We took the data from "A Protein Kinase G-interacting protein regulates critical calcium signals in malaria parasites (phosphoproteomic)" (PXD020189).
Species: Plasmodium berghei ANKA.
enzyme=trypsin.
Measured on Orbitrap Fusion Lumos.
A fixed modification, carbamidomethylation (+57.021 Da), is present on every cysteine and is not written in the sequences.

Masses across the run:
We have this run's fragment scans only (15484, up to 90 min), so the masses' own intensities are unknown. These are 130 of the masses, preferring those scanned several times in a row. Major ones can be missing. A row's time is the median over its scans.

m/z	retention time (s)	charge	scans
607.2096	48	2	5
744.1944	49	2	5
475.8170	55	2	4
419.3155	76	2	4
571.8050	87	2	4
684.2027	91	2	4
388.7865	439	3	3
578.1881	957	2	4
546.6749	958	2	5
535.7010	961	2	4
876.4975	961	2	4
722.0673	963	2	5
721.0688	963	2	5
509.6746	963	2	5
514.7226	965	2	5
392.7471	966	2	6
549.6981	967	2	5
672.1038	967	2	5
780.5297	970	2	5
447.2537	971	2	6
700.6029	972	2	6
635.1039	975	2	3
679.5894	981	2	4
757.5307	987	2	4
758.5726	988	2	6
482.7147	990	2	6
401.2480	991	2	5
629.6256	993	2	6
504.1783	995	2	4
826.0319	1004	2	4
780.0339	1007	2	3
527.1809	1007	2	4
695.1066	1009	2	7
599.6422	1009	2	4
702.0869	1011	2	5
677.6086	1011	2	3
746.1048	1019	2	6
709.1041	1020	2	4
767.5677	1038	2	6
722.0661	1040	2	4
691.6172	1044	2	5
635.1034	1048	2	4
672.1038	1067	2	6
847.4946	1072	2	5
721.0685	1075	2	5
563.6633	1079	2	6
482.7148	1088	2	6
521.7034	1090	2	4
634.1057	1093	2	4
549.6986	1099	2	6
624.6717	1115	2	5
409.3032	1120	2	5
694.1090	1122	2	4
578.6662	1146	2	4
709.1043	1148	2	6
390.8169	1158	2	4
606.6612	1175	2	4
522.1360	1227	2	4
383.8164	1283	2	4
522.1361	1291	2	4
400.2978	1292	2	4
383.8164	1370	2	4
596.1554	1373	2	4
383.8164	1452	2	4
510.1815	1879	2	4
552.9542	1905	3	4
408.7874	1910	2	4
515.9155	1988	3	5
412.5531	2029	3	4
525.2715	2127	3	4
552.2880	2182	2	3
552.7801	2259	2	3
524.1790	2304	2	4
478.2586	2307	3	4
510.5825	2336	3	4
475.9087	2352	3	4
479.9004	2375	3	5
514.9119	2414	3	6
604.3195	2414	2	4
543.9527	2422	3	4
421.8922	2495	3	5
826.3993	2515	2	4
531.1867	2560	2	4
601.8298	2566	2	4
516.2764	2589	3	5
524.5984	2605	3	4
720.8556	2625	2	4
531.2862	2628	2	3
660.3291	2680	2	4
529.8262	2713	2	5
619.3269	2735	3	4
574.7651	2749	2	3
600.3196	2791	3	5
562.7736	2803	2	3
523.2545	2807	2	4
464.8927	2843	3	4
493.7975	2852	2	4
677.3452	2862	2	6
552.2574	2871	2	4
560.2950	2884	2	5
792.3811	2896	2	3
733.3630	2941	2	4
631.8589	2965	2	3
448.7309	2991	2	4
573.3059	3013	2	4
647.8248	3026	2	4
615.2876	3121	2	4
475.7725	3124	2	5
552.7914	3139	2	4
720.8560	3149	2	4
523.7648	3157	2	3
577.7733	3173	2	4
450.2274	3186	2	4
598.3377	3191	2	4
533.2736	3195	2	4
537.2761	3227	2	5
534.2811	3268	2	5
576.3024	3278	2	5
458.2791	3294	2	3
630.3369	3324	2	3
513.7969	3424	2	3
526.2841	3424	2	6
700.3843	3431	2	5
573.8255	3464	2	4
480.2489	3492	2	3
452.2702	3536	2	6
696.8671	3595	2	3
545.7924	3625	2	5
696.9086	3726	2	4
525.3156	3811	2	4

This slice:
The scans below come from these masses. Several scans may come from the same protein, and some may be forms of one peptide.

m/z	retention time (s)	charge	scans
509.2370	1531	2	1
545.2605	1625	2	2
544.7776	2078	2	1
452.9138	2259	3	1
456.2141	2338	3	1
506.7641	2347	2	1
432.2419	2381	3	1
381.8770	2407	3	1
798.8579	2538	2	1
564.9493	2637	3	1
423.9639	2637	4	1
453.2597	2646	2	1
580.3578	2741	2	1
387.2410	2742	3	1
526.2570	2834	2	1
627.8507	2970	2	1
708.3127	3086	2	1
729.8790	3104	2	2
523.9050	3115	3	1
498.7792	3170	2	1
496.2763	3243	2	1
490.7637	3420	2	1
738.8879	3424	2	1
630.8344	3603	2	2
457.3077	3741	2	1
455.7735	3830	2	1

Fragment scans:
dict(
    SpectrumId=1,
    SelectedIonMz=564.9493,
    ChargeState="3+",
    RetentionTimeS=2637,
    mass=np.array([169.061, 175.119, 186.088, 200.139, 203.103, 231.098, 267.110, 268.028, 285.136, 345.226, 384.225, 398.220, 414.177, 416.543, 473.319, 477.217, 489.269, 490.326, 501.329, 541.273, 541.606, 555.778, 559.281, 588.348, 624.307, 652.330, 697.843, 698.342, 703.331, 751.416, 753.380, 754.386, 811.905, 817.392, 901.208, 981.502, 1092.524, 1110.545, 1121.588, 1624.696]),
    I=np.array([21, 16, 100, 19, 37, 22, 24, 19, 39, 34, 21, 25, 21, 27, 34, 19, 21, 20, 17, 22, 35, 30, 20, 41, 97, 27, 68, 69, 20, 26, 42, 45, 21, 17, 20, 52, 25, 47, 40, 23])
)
Annotated peaks:
| m/z | ion |
|---|---|
| 175.119 | y1 +R |
| 345.226 | y3 +LG |
| 473.319 | y4 +K |
| 588.348 | y5 +D |
| 751.416 | y6 +Y |
| 981.502 | y8 +TE |
| 1110.545 | y9 +E |
| 555.778 | y9(2+) |
| 624.307 | y10(2+) +H |
| 697.843 | y11(2+) +F |
| 754.386 | y12(2+) +I |
| 541.273 | y13(3+) +N |
| 186.088 | b2 +AN |
| 1092.524 | y9-18 |
| 169.061 | b2-17 |
| 559.281 | p-17(3+) |
| 267.110 | HE internal |
| 285.136 | FH internal |
| 398.220 | IFH internal |
| 414.177 | FHE internal |
| 541.606 | y13(3+) M+1 |
| 698.342 | y11(2+) M+1 |
Top candidate: ANIFHETEYDKLGR
Confidence: near certain, 99%
Likely interfering peptide: TENVKPSALTYDNLK, 3+, precursor 564.97. Ions: b2 231.098, y4 489.269, y5 652.330, y6 753.380, y10 1121.588

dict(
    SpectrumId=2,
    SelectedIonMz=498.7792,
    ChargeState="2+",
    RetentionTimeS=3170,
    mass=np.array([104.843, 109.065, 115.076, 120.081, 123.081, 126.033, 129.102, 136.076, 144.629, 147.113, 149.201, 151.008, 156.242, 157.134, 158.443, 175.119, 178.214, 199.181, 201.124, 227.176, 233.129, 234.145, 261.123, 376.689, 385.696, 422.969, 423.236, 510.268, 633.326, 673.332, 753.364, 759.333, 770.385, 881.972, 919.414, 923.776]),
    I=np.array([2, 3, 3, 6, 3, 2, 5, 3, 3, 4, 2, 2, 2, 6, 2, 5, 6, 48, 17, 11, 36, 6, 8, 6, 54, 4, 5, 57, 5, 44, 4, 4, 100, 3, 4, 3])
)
Annotated peaks:
| m/z | ion |
|---|---|
| 175.119 | y1 +R |
| 423.236 | y3 +TF |
| 510.268 | y4 +S |
| 673.332 | y5 +Y |
| 770.385 | y6 +P |
| 385.696 | y6(2+) |
| 227.176 | b2 +IL |
| 753.364 | y6-17 |
| 376.689 | y6-18(2+) |
| 199.181 | a2 |
| 233.129 | PY-28 internal |
| 261.123 | PY internal |
| 120.081 | immonium F |
| 136.076 | immonium Y |
Top candidate: ILPYSTFR
Confidence: near certain, 99%

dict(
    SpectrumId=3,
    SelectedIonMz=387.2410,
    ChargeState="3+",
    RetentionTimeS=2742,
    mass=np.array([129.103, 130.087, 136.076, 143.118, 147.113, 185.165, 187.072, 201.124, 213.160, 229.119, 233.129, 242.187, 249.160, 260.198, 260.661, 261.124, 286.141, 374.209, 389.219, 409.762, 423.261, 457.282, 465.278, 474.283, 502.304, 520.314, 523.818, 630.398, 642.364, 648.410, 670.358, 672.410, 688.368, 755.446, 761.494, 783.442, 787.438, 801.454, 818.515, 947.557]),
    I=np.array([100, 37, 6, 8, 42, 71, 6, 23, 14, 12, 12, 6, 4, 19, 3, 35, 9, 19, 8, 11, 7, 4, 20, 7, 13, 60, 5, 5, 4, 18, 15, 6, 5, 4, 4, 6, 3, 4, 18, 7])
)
Annotated peaks:
| m/z | ion |
|---|---|
| 147.113 | y1 +K |
| 260.198 | y2 +I |
| 423.261 | y3 +Y |
| 520.314 | y4 +P |
| 260.661 | y4(2+) |
| 648.410 | y5 +K |
| 761.494 | y6 +I |
| 818.515 | y7 +G |
| 409.762 | y7(2+) |
| 947.557 | y8 +E |
| 474.283 | y8(2+) |
| 523.818 | y9(2+) +V |
| 213.160 | b2 +LV |
| 129.103 | y1-18 |
| 130.087 | y1-17 |
| 242.187 | y2-18 |
| 502.304 | y4-18 |
| 465.278 | y8-18(2+) |
| 185.165 | a2 |
| 187.072 | EG internal |
| 201.124 | VE-28 internal |
| 229.119 | VE internal |
| 233.129 | PY-28 internal |
| 261.124 | PY internal |
| 286.141 | VEG internal |
| 374.209 | PYI internal |
| 389.219 | KPY internal |
| 136.076 | immonium Y |
Top candidate: LVEGIKPYIK
Confidence: near certain, 99%

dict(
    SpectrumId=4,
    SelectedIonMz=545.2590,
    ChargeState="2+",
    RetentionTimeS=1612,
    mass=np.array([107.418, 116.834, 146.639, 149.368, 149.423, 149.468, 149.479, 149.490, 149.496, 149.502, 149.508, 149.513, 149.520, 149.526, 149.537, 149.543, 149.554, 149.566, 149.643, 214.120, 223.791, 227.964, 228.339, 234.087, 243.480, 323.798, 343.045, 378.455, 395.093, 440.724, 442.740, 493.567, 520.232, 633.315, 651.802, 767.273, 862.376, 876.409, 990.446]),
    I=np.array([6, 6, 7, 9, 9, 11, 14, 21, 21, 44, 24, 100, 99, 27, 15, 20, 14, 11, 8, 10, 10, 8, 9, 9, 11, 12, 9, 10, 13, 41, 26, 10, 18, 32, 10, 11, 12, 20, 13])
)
Annotated peaks:
| m/z | ion |
|---|---|
| 520.232 | y4 |
| 633.315 | y5 +L |
| 876.409 | y7 +NE |
| 990.446 | y8 +N |
| 214.120 | b2 +VN |
Top candidate: VNNELNCAR
Confidence: very likely, 90%

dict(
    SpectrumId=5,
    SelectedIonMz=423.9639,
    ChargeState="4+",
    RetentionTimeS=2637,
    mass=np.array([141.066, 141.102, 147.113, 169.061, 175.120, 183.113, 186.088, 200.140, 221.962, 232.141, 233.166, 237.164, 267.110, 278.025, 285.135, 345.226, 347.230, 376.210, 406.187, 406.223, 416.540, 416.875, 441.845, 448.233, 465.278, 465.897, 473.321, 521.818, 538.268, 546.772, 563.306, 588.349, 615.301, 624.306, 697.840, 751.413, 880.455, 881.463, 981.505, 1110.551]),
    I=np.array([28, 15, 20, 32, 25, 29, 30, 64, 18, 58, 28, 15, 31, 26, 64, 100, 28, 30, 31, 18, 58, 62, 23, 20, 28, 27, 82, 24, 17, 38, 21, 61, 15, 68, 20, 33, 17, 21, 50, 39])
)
The same neutral mass as scan 1, in a different charge state and at about the same time. The peaks in common include scan 1's y3, y4, y5, y6, y8, y9, y10(2+) and y11(2+).
Annotated peaks:
| m/z | ion |
|---|---|
| 175.120 | y1 +R |
| 232.141 | y2 +G |
| 345.226 | y3 +L |
| 473.321 | y4 +K |
| 237.164 | y4(2+) |
| 588.349 | y5 +D |
| 751.413 | y6 +Y |
| 376.210 | y6(2+) |
| 880.455 | y7 +E |
| 981.505 | y8 +T |
| 1110.551 | y9 +E |
| 624.306 | y10(2+) +H |
| 416.540 | y10(3+) |
| 697.840 | y11(2+) +F |
| 186.088 | b2 +AN |
| 546.772 | y9-18(2+) |
| 615.301 | y10-18(2+) |
| 169.061 | b2-17 |
| 267.110 | HE internal |
| 285.135 | FH internal |
| 416.875 | y10(3+) M+1 |
Top candidate: ANIFHETEYDKLGR
Confidence: near certain, 99%

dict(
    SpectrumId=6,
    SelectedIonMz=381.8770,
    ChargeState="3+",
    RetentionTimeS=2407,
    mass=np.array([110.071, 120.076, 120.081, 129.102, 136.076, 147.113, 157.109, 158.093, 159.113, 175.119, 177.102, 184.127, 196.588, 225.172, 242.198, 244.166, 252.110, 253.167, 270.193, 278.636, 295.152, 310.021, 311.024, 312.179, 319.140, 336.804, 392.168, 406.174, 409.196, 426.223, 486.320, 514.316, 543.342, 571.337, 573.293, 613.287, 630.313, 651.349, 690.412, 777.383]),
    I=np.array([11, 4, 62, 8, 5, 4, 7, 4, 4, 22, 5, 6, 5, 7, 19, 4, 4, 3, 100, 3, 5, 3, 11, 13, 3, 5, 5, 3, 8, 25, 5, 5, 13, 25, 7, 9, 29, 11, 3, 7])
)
Annotated peaks:
| m/z | ion |
|---|---|
| 175.119 | y1 +R |
| 312.179 | y2 +H |
| 426.223 | y3 +N |
| 573.293 | y4 +F |
| 630.313 | y5 +G |
| 777.383 | y6 +F |
| 270.193 | b2 +RI |
| 184.127 | b3(2+) +P |
| 514.316 | b4 +F |
| 571.337 | b5 +G |
| 157.109 | y1-18 |
| 158.093 | y1-17 |
| 295.152 | y2-17 |
| 409.196 | y3-17 |
| 278.636 | y4-17(2+) |
| 613.287 | y5-17 |
| 253.167 | b2-17 |
| 242.198 | a2 |
| 486.320 | a4 |
| 543.342 | a5 |
| 252.110 | NH internal |
| 319.140 | GFN internal |
| 110.071 | immonium H |
| 120.081 | immonium F |
Top candidate: RIPFGFNHR
Confidence: near certain, 99%

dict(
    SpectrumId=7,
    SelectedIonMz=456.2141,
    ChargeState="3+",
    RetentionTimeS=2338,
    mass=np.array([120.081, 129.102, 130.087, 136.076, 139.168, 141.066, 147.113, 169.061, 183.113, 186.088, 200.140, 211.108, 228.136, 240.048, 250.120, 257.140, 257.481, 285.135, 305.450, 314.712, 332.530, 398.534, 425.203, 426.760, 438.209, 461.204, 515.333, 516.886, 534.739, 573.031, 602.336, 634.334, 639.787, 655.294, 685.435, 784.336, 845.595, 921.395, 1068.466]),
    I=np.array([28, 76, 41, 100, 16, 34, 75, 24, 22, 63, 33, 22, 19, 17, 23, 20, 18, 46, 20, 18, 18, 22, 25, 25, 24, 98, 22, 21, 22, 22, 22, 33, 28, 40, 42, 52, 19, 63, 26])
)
Against scan 1, the neutral mass is about 326.21 Da lighter. Recurring here: that scan's b2. Moved by the same mass, divided by the ion's charge: that scan's y4 to 147.113 (y1 here), y6 to 425.203 (y3 here), y8 to 655.294 (y5 here), y9 to 784.336 (y6 here), y10(2+) to 461.204 (y7(2+) here).
Annotated peaks:
| m/z | ion |
|---|---|
| 147.113 | y1 +K |
| 425.203 | y3 +YD |
| 655.294 | y5 +TE |
| 784.336 | y6 +E |
| 921.395 | y7 +H |
| 461.204 | y7(2+) |
| 1068.466 | y8 +F |
| 534.739 | y8(2+) |
| 186.088 | b2 +AN |
| 129.102 | y1-18 |
| 130.087 | y1-17 |
| 639.787 | y10-17(2+) |
| 169.061 | b2-17 |
| 200.140 | NI-28 internal |
| 228.136 | NI internal |
| 257.140 | FH-28 internal |
| 285.135 | FH internal |
| 120.081 | immonium F |
| 136.076 | immonium Y |
Top candidate: ANIFHETEYDK
Confidence: near certain, 99%

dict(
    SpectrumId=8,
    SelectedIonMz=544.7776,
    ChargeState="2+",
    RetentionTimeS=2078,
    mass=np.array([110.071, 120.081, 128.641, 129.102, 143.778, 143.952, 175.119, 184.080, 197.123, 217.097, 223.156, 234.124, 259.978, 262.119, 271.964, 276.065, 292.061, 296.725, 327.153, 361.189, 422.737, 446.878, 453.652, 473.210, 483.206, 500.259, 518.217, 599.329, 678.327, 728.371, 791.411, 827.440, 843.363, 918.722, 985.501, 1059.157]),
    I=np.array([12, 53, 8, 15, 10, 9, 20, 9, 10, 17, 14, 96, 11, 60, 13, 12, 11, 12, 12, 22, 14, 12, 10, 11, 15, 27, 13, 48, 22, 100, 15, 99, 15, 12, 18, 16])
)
Annotated peaks:
| m/z | ion |
|---|---|
| 175.119 | y1 +R |
| 500.259 | y4 +STH |
| 599.329 | y5 +V |
| 728.371 | y6 +E |
| 827.440 | y7 +V |
| 262.119 | b2 +NF |
| 361.189 | b3 +V |
| 473.210 | b4-17 |
| 234.124 | a2 |
| 110.071 | immonium H |
| 120.081 | immonium F |
Top candidate: NFVEVSTHR
Confidence: near certain, 99%

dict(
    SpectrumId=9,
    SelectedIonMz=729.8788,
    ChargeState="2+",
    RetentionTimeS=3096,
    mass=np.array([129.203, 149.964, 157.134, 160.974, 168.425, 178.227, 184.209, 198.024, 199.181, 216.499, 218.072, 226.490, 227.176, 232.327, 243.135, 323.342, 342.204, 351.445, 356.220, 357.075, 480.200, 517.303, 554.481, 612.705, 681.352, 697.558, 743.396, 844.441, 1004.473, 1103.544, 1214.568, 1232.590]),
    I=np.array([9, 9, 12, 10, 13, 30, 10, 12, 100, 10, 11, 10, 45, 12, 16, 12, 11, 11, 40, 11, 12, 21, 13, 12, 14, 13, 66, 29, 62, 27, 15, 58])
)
Annotated peaks:
| m/z | ion |
|---|---|
| 517.303 | y4 |
| 743.396 | y6 +PE |
| 844.441 | y7 +T |
| 1004.473 | y8 +C |
| 1103.544 | y9 +V |
| 1232.590 | y10 +E |
| 227.176 | b2 +LI |
| 356.220 | b3 +E |
| 1214.568 | y10-18 |
| 199.181 | a2 |
| 243.135 | IE internal |
| 342.204 | IEV internal |
Top candidate: LIEVCTPEQIEK
Confidence: near certain, 99%

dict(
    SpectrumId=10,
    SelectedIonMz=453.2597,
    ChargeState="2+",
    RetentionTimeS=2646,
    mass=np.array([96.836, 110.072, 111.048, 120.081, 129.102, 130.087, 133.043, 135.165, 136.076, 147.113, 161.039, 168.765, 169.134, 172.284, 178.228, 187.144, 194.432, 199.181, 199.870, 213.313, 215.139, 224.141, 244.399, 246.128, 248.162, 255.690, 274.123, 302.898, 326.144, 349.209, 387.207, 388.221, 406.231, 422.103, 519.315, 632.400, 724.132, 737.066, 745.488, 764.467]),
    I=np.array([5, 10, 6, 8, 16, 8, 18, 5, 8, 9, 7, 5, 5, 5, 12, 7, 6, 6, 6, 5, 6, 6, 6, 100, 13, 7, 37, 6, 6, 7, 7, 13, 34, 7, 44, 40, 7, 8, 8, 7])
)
Annotated peaks:
| m/z | ion |
|---|---|
| 147.113 | y1 +K |
| 248.162 | y2 +T |
| 349.209 | y3 +T |
| 406.231 | y4 +G |
| 519.315 | y5 +I |
| 632.400 | y6 +I |
| 745.488 | y7 +L |
| 274.123 | b2 +CL |
| 387.207 | b3 +I |
| 129.102 | y1-18 |
| 130.087 | y1-17 |
| 388.221 | y4-18 |
| 133.043 | a1 |
| 246.128 | a2 |
Top candidate: CLIIGTTK
Confidence: near certain, 99%

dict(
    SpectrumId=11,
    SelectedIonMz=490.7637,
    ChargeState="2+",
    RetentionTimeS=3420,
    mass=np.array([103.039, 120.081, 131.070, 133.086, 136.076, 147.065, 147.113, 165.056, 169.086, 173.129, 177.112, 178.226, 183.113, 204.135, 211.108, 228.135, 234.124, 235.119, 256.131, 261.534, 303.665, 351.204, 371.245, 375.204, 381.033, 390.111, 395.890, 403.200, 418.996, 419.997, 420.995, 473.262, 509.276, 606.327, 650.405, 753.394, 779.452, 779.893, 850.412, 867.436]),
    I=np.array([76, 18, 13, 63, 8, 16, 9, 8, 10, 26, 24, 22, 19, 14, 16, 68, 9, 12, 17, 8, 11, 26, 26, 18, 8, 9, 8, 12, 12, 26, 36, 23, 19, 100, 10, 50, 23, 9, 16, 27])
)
Annotated peaks:
| m/z | ion |
|---|---|
| 147.113 | y1 +K |
| 204.135 | y2 +G |
| 351.204 | y3 +F |
| 509.276 | y5 +SA |
| 606.327 | y6 +P |
| 303.665 | y6(2+) |
| 753.394 | y7 +F |
| 867.436 | y8 +N |
| 228.135 | b2 +IN |
| 375.204 | b3 +F |
| 850.412 | y8-17 |
| 211.108 | b2-17 |
| 256.131 | PSA internal |
| 403.200 | FPSA internal |
| 120.081 | immonium F |
Top candidate: INFPSAFGK
Confidence: near certain, 99%

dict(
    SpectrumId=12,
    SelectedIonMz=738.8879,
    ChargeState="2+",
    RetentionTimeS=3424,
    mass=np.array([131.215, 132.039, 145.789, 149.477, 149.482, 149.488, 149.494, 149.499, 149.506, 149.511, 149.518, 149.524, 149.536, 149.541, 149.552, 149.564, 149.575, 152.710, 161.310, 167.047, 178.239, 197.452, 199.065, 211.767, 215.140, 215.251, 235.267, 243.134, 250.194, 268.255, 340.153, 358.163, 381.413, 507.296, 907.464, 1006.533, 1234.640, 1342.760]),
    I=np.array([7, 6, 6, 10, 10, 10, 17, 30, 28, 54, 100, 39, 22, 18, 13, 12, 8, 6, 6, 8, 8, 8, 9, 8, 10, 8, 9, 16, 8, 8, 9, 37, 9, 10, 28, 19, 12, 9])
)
Annotated peaks:
| m/z | ion |
|---|---|
| 507.296 | y4 |
| 907.464 | y8 |
| 1006.533 | y9 +V |
| 1234.640 | y11 +DL |
| 243.134 | b2 +IE |
| 358.163 | b3 +D |
| 340.153 | b3-18 |
| 215.140 | a2 |
Top candidate: IEDLVGNTQNVFK
Confidence: very likely, 90%

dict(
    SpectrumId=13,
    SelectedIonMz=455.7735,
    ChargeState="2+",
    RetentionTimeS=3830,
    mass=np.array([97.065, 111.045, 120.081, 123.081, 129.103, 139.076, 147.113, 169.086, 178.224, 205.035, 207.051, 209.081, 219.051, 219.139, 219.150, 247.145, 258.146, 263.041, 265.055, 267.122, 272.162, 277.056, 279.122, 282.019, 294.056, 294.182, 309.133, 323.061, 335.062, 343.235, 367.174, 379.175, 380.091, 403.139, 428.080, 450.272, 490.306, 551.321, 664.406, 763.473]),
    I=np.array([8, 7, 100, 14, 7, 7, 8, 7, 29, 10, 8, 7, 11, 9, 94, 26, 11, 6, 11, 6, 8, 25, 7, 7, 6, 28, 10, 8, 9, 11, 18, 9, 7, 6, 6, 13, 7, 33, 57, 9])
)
Annotated peaks:
| m/z | ion |
|---|---|
| 147.113 | y1 +K |
| 294.182 | y2 +F |
| 450.272 | y4 +GV |
| 551.321 | y5 +T |
| 664.406 | y6 +L |
| 763.473 | y7 +V |
| 247.145 | b2 +FV |
| 129.103 | y1-18 |
| 219.150 | a2 |
| 258.146 | TGV internal |
| 272.162 | LTG internal |
| 120.081 | immonium F |
Top candidate: FVLTGVFK
Confidence: near certain, 99%

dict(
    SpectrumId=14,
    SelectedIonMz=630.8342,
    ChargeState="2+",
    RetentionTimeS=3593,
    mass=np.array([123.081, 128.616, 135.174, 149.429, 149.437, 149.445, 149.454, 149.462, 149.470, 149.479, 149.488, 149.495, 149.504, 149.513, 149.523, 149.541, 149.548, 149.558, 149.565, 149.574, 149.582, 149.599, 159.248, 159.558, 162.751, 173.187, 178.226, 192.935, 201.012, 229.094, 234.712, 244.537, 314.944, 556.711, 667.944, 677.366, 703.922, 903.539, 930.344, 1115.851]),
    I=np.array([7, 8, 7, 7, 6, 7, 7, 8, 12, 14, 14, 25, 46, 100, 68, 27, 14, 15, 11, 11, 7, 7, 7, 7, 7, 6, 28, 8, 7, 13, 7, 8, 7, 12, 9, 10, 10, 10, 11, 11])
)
Annotated peaks:
| m/z | ion |
|---|---|
| 677.366 | y6 |
| 903.539 | y8 +LL |
| 229.094 | b2 +NN |
Top candidate: NNELLSGIICK
Confidence: very likely, 90%

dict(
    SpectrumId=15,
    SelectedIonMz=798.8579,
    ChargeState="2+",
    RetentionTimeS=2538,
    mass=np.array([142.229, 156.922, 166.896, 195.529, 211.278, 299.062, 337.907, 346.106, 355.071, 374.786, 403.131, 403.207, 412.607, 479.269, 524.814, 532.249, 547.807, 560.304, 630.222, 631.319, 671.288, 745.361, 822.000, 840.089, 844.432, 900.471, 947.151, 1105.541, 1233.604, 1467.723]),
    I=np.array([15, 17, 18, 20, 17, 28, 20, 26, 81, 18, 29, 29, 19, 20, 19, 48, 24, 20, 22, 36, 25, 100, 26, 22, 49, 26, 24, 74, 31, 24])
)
Annotated peaks:
| m/z | ion |
|---|---|
| 403.207 | y3 +NNR |
| 532.249 | y4 +E |
| 631.319 | y5 +V |
| 745.361 | y6 +N |
| 844.432 | y7 +V |
| 1105.541 | y9 +NF |
| 1233.604 | y11 +GA |
| 346.106 | b3-18 |
| 403.131 | b4-18 |
Top candidate: ESM[+15.9949]GANFVNVENNR
Confidence: near certain, 99%

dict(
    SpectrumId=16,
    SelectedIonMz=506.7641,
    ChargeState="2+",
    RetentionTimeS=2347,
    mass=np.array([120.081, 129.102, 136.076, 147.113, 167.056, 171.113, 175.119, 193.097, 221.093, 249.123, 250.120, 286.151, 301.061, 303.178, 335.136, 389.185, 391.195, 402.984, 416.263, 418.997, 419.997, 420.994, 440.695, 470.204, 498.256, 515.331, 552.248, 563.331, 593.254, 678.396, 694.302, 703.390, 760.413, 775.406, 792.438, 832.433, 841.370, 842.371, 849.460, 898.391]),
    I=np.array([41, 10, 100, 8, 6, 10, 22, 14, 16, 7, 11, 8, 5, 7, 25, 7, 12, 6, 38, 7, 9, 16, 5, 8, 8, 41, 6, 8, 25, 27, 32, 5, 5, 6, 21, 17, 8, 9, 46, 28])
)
Annotated peaks:
| m/z | ion |
|---|---|
| 175.119 | y1 +R |
| 303.178 | y2 +Q |
| 416.263 | y3 +I |
| 515.331 | y4 +V |
| 678.396 | y5 +Y |
| 792.438 | y6 +N |
| 849.460 | y7 +G |
| 221.093 | b2 +YG |
| 335.136 | b3 +N |
| 286.151 | y2-17 |
| 775.406 | y6-17 |
| 832.433 | y7-17 |
| 193.097 | a2 |
| 498.256 | p-17(2+) |
| 136.076 | immonium Y |
Top candidate: YGNYVIQR
Confidence: near certain, 99%
Likely interfering peptide: LGFTSDTDR, 2+, precursor 506.24. Ions: b2 171.113, y3 391.195, y5 593.254, y6 694.302, y7 841.370, y8 898.391

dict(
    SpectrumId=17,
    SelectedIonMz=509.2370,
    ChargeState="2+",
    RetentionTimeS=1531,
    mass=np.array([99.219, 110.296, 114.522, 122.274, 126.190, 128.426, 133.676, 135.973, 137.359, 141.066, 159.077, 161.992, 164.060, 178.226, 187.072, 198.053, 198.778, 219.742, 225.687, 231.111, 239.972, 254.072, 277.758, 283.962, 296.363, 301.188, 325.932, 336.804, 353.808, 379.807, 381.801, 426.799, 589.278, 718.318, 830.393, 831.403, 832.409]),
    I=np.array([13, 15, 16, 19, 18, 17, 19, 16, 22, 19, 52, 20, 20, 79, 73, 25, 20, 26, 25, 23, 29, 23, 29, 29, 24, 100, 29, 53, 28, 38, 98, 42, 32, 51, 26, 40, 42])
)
Annotated peaks:
| m/z | ion |
|---|---|
| 301.188 | y3 +PGK |
| 589.278 | y5 +CQ |
| 718.318 | y6 +E |
| 831.403 | y7 +L |
| 187.072 | b2 +GE |
| 159.077 | a2 |
| 832.409 | y7 M+1 |
Top candidate: GELECQPGK
Confidence: near certain, 99%

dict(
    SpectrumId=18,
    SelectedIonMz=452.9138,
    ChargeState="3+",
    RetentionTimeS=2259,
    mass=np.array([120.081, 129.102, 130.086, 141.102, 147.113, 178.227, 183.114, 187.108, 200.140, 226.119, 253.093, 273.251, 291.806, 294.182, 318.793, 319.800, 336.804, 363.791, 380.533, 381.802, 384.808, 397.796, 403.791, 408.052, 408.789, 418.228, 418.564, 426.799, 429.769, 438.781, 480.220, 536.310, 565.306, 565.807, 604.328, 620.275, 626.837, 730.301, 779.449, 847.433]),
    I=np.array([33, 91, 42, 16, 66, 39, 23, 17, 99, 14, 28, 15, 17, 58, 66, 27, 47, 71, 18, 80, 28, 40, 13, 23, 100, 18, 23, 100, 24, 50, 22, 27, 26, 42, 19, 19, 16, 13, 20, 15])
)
Annotated peaks:
| m/z | ion |
|---|---|
| 147.113 | y1 +K |
| 294.182 | y2 +F |
| 536.310 | y4 +EI |
| 565.306 | y9(2+) |
| 480.220 | b4 |
| 129.102 | y1-18 |
| 130.086 | y1-17 |
| 200.140 | a2 |
| 120.081 | immonium F |
Top candidate: NIHDVNKEIFK
Confidence: very likely, 95%

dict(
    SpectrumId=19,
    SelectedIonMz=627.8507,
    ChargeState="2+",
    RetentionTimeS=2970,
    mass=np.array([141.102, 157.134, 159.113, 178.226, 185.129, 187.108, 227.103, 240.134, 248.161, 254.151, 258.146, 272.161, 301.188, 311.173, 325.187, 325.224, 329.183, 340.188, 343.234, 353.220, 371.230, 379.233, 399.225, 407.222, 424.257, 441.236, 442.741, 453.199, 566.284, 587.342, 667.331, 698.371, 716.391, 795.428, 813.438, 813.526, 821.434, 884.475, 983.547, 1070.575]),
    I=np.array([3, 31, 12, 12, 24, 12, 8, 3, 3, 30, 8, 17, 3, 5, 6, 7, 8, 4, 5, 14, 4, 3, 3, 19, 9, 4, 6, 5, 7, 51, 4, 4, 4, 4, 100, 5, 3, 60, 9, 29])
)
Annotated peaks:
| m/z | ion |
|---|---|
| 248.161 | y2 +TK |
| 587.342 | y5 +PEL |
| 716.391 | y6 +E |
| 813.438 | y7 +P |
| 407.222 | y7(2+) |
| 884.475 | y8 +A |
| 442.741 | y8(2+) |
| 983.547 | y9 +V |
| 1070.575 | y10 +S |
| 185.129 | b2 +AL |
| 272.161 | b3 +S |
| 371.230 | b4 +V |
| 343.234 | y3-18 |
| 698.371 | y6-18 |
| 795.428 | y7-18 |
| 254.151 | b3-18 |
| 353.220 | b4-18 |
| 424.257 | b5-18 |
| 157.134 | a2 |
| 159.113 | SV-28 internal |
| 187.108 | SV internal |
| 227.103 | PE internal |
| 240.134 | SVA-18 internal |
| 258.146 | SVA internal |
| 340.188 | PEL internal |
| 441.236 | PELT internal |
| 453.199 | PEPE internal |
| 566.284 | PEPEL internal |
| 667.331 | PEPELT internal |
Top candidate: ALSVAPEPELTK
Confidence: near certain, 99%

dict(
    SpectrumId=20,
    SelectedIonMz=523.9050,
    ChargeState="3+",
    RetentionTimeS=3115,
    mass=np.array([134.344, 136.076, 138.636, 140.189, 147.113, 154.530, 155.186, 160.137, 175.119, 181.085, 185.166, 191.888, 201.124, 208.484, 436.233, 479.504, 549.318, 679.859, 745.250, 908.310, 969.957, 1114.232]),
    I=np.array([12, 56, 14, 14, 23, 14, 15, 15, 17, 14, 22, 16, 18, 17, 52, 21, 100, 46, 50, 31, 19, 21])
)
Annotated peaks:
| m/z | ion |
|---|---|
| 175.119 | y1 +R |
| 436.233 | y3 +FN |
| 549.318 | y4 +L |
| 745.250 | b6 |
| 908.310 | b7 +Y |
| 136.076 | immonium Y |
Top candidate: HM[+15.9949]TDEDYILFNR
Confidence: very likely, 90%

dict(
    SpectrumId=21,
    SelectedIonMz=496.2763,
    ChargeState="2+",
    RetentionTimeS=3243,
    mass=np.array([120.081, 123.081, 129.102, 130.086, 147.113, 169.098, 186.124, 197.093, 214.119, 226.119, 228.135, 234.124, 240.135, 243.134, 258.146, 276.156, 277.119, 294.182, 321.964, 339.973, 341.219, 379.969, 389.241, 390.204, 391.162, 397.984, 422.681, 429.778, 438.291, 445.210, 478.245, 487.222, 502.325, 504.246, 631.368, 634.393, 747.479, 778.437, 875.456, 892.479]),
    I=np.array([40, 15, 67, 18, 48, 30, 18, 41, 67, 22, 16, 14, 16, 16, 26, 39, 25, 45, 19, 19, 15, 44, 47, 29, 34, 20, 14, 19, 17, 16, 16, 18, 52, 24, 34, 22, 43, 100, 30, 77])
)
Annotated peaks:
| m/z | ion |
|---|---|
| 147.113 | y1 +K |
| 276.156 | y2 +E |
| 389.241 | y3 +I |
| 502.325 | y4 +I |
| 631.368 | y5 +E |
| 778.437 | y6 +F |
| 892.479 | y7 +N |
| 214.119 | b2 +VN |
| 129.102 | y1-18 |
| 130.086 | y1-17 |
| 258.146 | y2-18 |
| 875.456 | y7-17 |
| 197.093 | b2-17 |
| 186.124 | a2 |
| 243.134 | EI internal |
| 277.119 | FE internal |
| 390.204 | FEI internal |
| 391.162 | NFE internal |
| 504.246 | NFEI internal |
| 120.081 | immonium F |
Top candidate: VNFEIIEK
Confidence: near certain, 99%

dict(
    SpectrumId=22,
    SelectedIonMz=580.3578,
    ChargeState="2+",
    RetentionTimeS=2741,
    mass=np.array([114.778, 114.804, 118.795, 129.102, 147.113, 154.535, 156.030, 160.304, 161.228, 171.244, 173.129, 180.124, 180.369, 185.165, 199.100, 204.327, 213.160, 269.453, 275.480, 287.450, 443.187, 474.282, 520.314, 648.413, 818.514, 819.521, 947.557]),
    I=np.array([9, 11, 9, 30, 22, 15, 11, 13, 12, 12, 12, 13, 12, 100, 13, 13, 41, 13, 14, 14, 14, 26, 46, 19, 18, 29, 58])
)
The same neutral mass as scan 3, in a different charge state and at about the same time. Recurring here: that scan's b2, y1, y4, y5, y7, y8 and y8(2+).
Annotated peaks:
| m/z | ion |
|---|---|
| 147.113 | y1 +K |
| 520.314 | y4 +PYI |
| 648.413 | y5 +K |
| 818.514 | y7 +GI |
| 947.557 | y8 +E |
| 474.282 | y8(2+) |
| 213.160 | b2 +LV |
| 129.102 | y1-18 |
| 185.165 | a2 |
Top candidate: LVEGIKPYIK
Confidence: near certain, 99%

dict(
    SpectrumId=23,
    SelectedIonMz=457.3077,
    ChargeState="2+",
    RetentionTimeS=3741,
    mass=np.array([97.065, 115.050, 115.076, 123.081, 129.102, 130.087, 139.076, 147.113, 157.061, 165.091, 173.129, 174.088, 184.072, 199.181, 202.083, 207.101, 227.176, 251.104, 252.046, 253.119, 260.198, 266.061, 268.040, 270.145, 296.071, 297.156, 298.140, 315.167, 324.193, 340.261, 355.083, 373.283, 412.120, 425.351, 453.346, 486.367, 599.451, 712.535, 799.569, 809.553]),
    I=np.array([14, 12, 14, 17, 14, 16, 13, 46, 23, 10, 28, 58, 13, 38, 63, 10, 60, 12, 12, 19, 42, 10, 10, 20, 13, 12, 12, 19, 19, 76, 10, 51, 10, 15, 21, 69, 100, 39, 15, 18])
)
Annotated peaks:
| m/z | ion |
|---|---|
| 147.113 | y1 +K |
| 260.198 | y2 +I |
| 373.283 | y3 +L |
| 486.367 | y4 +I |
| 599.451 | y5 +I |
| 712.535 | y6 +I |
| 799.569 | y7 +S |
| 202.083 | b2 +NS |
| 315.167 | b3 +I |
| 129.102 | y1-18 |
| 130.087 | y1-17 |
| 184.072 | b2-18 |
| 297.156 | b3-18 |
| 298.140 | b3-17 |
| 174.088 | a2 |
| 199.181 | II-28 internal |
| 227.176 | II internal |
| 340.261 | III internal |
| 453.346 | IIIL internal |
Top candidate: NSIIILIK
Confidence: near certain, 99%

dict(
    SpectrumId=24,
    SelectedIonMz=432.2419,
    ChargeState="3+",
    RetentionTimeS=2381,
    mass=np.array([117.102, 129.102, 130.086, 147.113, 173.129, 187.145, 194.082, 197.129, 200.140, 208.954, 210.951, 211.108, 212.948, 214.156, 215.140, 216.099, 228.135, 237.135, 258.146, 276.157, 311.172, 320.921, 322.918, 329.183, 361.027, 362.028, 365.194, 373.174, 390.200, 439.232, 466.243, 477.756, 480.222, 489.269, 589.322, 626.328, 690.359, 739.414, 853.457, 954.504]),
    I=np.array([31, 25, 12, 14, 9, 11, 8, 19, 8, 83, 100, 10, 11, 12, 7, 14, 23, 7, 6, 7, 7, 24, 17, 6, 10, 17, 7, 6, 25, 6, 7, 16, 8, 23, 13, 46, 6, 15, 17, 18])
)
Annotated peaks:
| m/z | ion |
|---|---|
| 147.113 | y1 +K |
| 276.157 | y2 +E |
| 390.200 | y3 +N |
| 489.269 | y4 +V |
| 626.328 | y5 +H |
| 739.414 | y6 +I |
| 853.457 | y7 +N |
| 954.504 | y8 +T |
| 477.756 | y8(2+) |
| 228.135 | b2 +VQ |
| 129.102 | y1-18 |
| 130.086 | y1-17 |
| 258.146 | y2-18 |
| 373.174 | y3-17 |
| 589.322 | y10-18(2+) |
| 211.108 | b2-17 |
| 200.140 | a2 |
| 311.172 | LTN-18 internal |
| 329.183 | LTN internal |
| 365.194 | NIH internal |
| 466.243 | TNIH internal |
| 480.222 | HVNE internal |
Top candidate: VQLTNIHVNEK
Confidence: near certain, 99%

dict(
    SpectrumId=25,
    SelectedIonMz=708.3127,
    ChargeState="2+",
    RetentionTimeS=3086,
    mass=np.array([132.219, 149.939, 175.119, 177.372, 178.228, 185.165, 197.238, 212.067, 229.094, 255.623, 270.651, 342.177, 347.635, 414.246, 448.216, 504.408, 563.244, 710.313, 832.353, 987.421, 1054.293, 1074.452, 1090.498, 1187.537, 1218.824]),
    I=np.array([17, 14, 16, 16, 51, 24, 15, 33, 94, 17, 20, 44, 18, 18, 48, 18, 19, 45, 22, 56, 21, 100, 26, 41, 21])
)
Annotated peaks:
| m/z | ion |
|---|---|
| 175.119 | y1 +R |
| 448.216 | y4 +SAD |
| 563.244 | y5 +D |
| 710.313 | y6 +F |
| 987.421 | y8 +NY |
| 1074.452 | y9 +S |
| 1187.537 | y10 +L |
| 229.094 | b2 +NN |
| 342.177 | b3 +L |
| 212.067 | b2-17 |
Top candidate: NNLSNYFDSADR
Confidence: near certain, 99%

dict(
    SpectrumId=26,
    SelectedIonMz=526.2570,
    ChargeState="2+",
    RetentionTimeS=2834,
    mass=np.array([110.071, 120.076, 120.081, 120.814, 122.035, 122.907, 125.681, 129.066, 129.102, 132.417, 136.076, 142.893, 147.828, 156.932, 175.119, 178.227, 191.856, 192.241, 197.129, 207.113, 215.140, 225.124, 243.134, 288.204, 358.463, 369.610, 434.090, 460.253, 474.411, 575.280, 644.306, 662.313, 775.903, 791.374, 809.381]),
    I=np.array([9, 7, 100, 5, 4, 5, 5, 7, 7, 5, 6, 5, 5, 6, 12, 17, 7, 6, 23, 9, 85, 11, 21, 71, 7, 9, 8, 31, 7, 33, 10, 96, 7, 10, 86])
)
Annotated peaks:
| m/z | ion |
|---|---|
| 175.119 | y1 +R |
| 288.204 | y2 +I |
| 460.253 | y4 +GD |
| 575.280 | y5 +D |
| 662.313 | y6 +S |
| 809.381 | y7 +F |
| 243.134 | b2 +EI |
| 644.306 | y6-18 |
| 791.374 | y7-18 |
| 225.124 | b2-18 |
| 215.140 | a2 |
| 120.081 | immonium F |
Top candidate: EIFSDGDIR
Confidence: near certain, 99%

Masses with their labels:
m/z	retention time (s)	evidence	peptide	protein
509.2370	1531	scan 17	GELECQPGK	DNA-directed RNA polymerase subunit (A0A509AIP5)
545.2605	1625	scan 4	VNNELNCAR	DNA-directed RNA polymerase subunit (A0A509AIP5)
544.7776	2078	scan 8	NFVEVSTHR	mRNA-binding protein PUF1 (A0A509ANL1)
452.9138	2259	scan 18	NIHDVNKEIFK	mRNA-binding protein PUF1 (A0A509ANL1)
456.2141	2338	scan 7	ANIFHETEYDK	mRNA-binding protein PUF1 (A0A509ANL1)
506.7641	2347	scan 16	YGNYVIQR	mRNA-binding protein PUF1 (A0A509ANL1)
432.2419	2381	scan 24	VQLTNIHVNEK	DNA-directed RNA polymerase subunit (A0A509AIP5)
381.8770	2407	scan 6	RIPFGFNHR	DNA-directed RNA polymerase subunit (A0A509AIP5)
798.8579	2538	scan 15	ESM[+15.9949]GANFVNVENNR	mRNA-binding protein PUF1 (A0A509ANL1)
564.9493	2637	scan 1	ANIFHETEYDKLGR	mRNA-binding protein PUF1 (A0A509ANL1)
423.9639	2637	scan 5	ANIFHETEYDKLGR	mRNA-binding protein PUF1 (A0A509ANL1)
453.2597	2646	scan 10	CLIIGTTK	mRNA-binding protein PUF1 (A0A509ANL1)
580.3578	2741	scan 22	LVEGIKPYIK	mRNA-binding protein PUF1 (A0A509ANL1)
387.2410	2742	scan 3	LVEGIKPYIK	mRNA-binding protein PUF1 (A0A509ANL1)
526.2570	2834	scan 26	EIFSDGDIR	DNA-directed RNA polymerase subunit (A0A509AIP5)
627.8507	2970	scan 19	ALSVAPEPELTK	mRNA-binding protein PUF1 (A0A509ANL1)
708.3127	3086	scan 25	NNLSNYFDSADR	mRNA-binding protein PUF1 (A0A509ANL1)
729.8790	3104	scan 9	LIEVCTPEQIEK	mRNA-binding protein PUF1 (A0A509ANL1)
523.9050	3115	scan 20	HM[+15.9949]TDEDYILFNR	DNA-directed RNA polymerase subunit (A0A509AIP5)
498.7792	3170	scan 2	ILPYSTFR	DNA-directed RNA polymerase subunit (A0A509AIP5)
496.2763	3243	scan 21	VNFEIIEK	mRNA-binding protein PUF1 (A0A509ANL1)
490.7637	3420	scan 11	INFPSAFGK	Replication factor C subunit 1 (A0A509AF53)
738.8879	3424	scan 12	IEDLVGNTQNVFK	Replication factor C subunit 1 (A0A509AF53)
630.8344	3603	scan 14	NNELLSGIICK	DNA-directed RNA polymerase subunit (A0A509AIP5)
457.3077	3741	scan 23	NSIIILIK	mRNA-binding protein PUF1 (A0A509ANL1)
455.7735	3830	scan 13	FVLTGVFK	Replication factor C subunit 1 (A0A509AF53)

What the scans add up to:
- Scans 1, 3, 5, 7, 8, 9, 10, 15, 16, 18, 19, 21, 22, 23 and 25: 13 peptides of mRNA-binding protein PUF1 (PBANKA_1233500, A0A509ANL1). These scans cover residues 47-57, 218-229, 326-339, 677-688, 732-739, 769-777, 830-837, 858-865, 890-919 and 1080-1093 of its 1183 residues.
- Scans 2, 4, 6, 14, 17, 20, 24 and 26: 8 peptides of DNA-directed RNA polymerase subunit (PBANKA_0807000, A0A509AIP5). These scans cover residues 471-482, 498-505, 731-741, 822-830, 840-848, 896-904, 1097-1105 and 1487-1497 of its 2310 residues.
- Scans 11, 12 and 13: 3 peptides of Replication factor C subunit 1 (PBANKA_0316000, A0A509AF53). These scans cover residues 188-195, 321-333 and 678-686 of its 861 residues.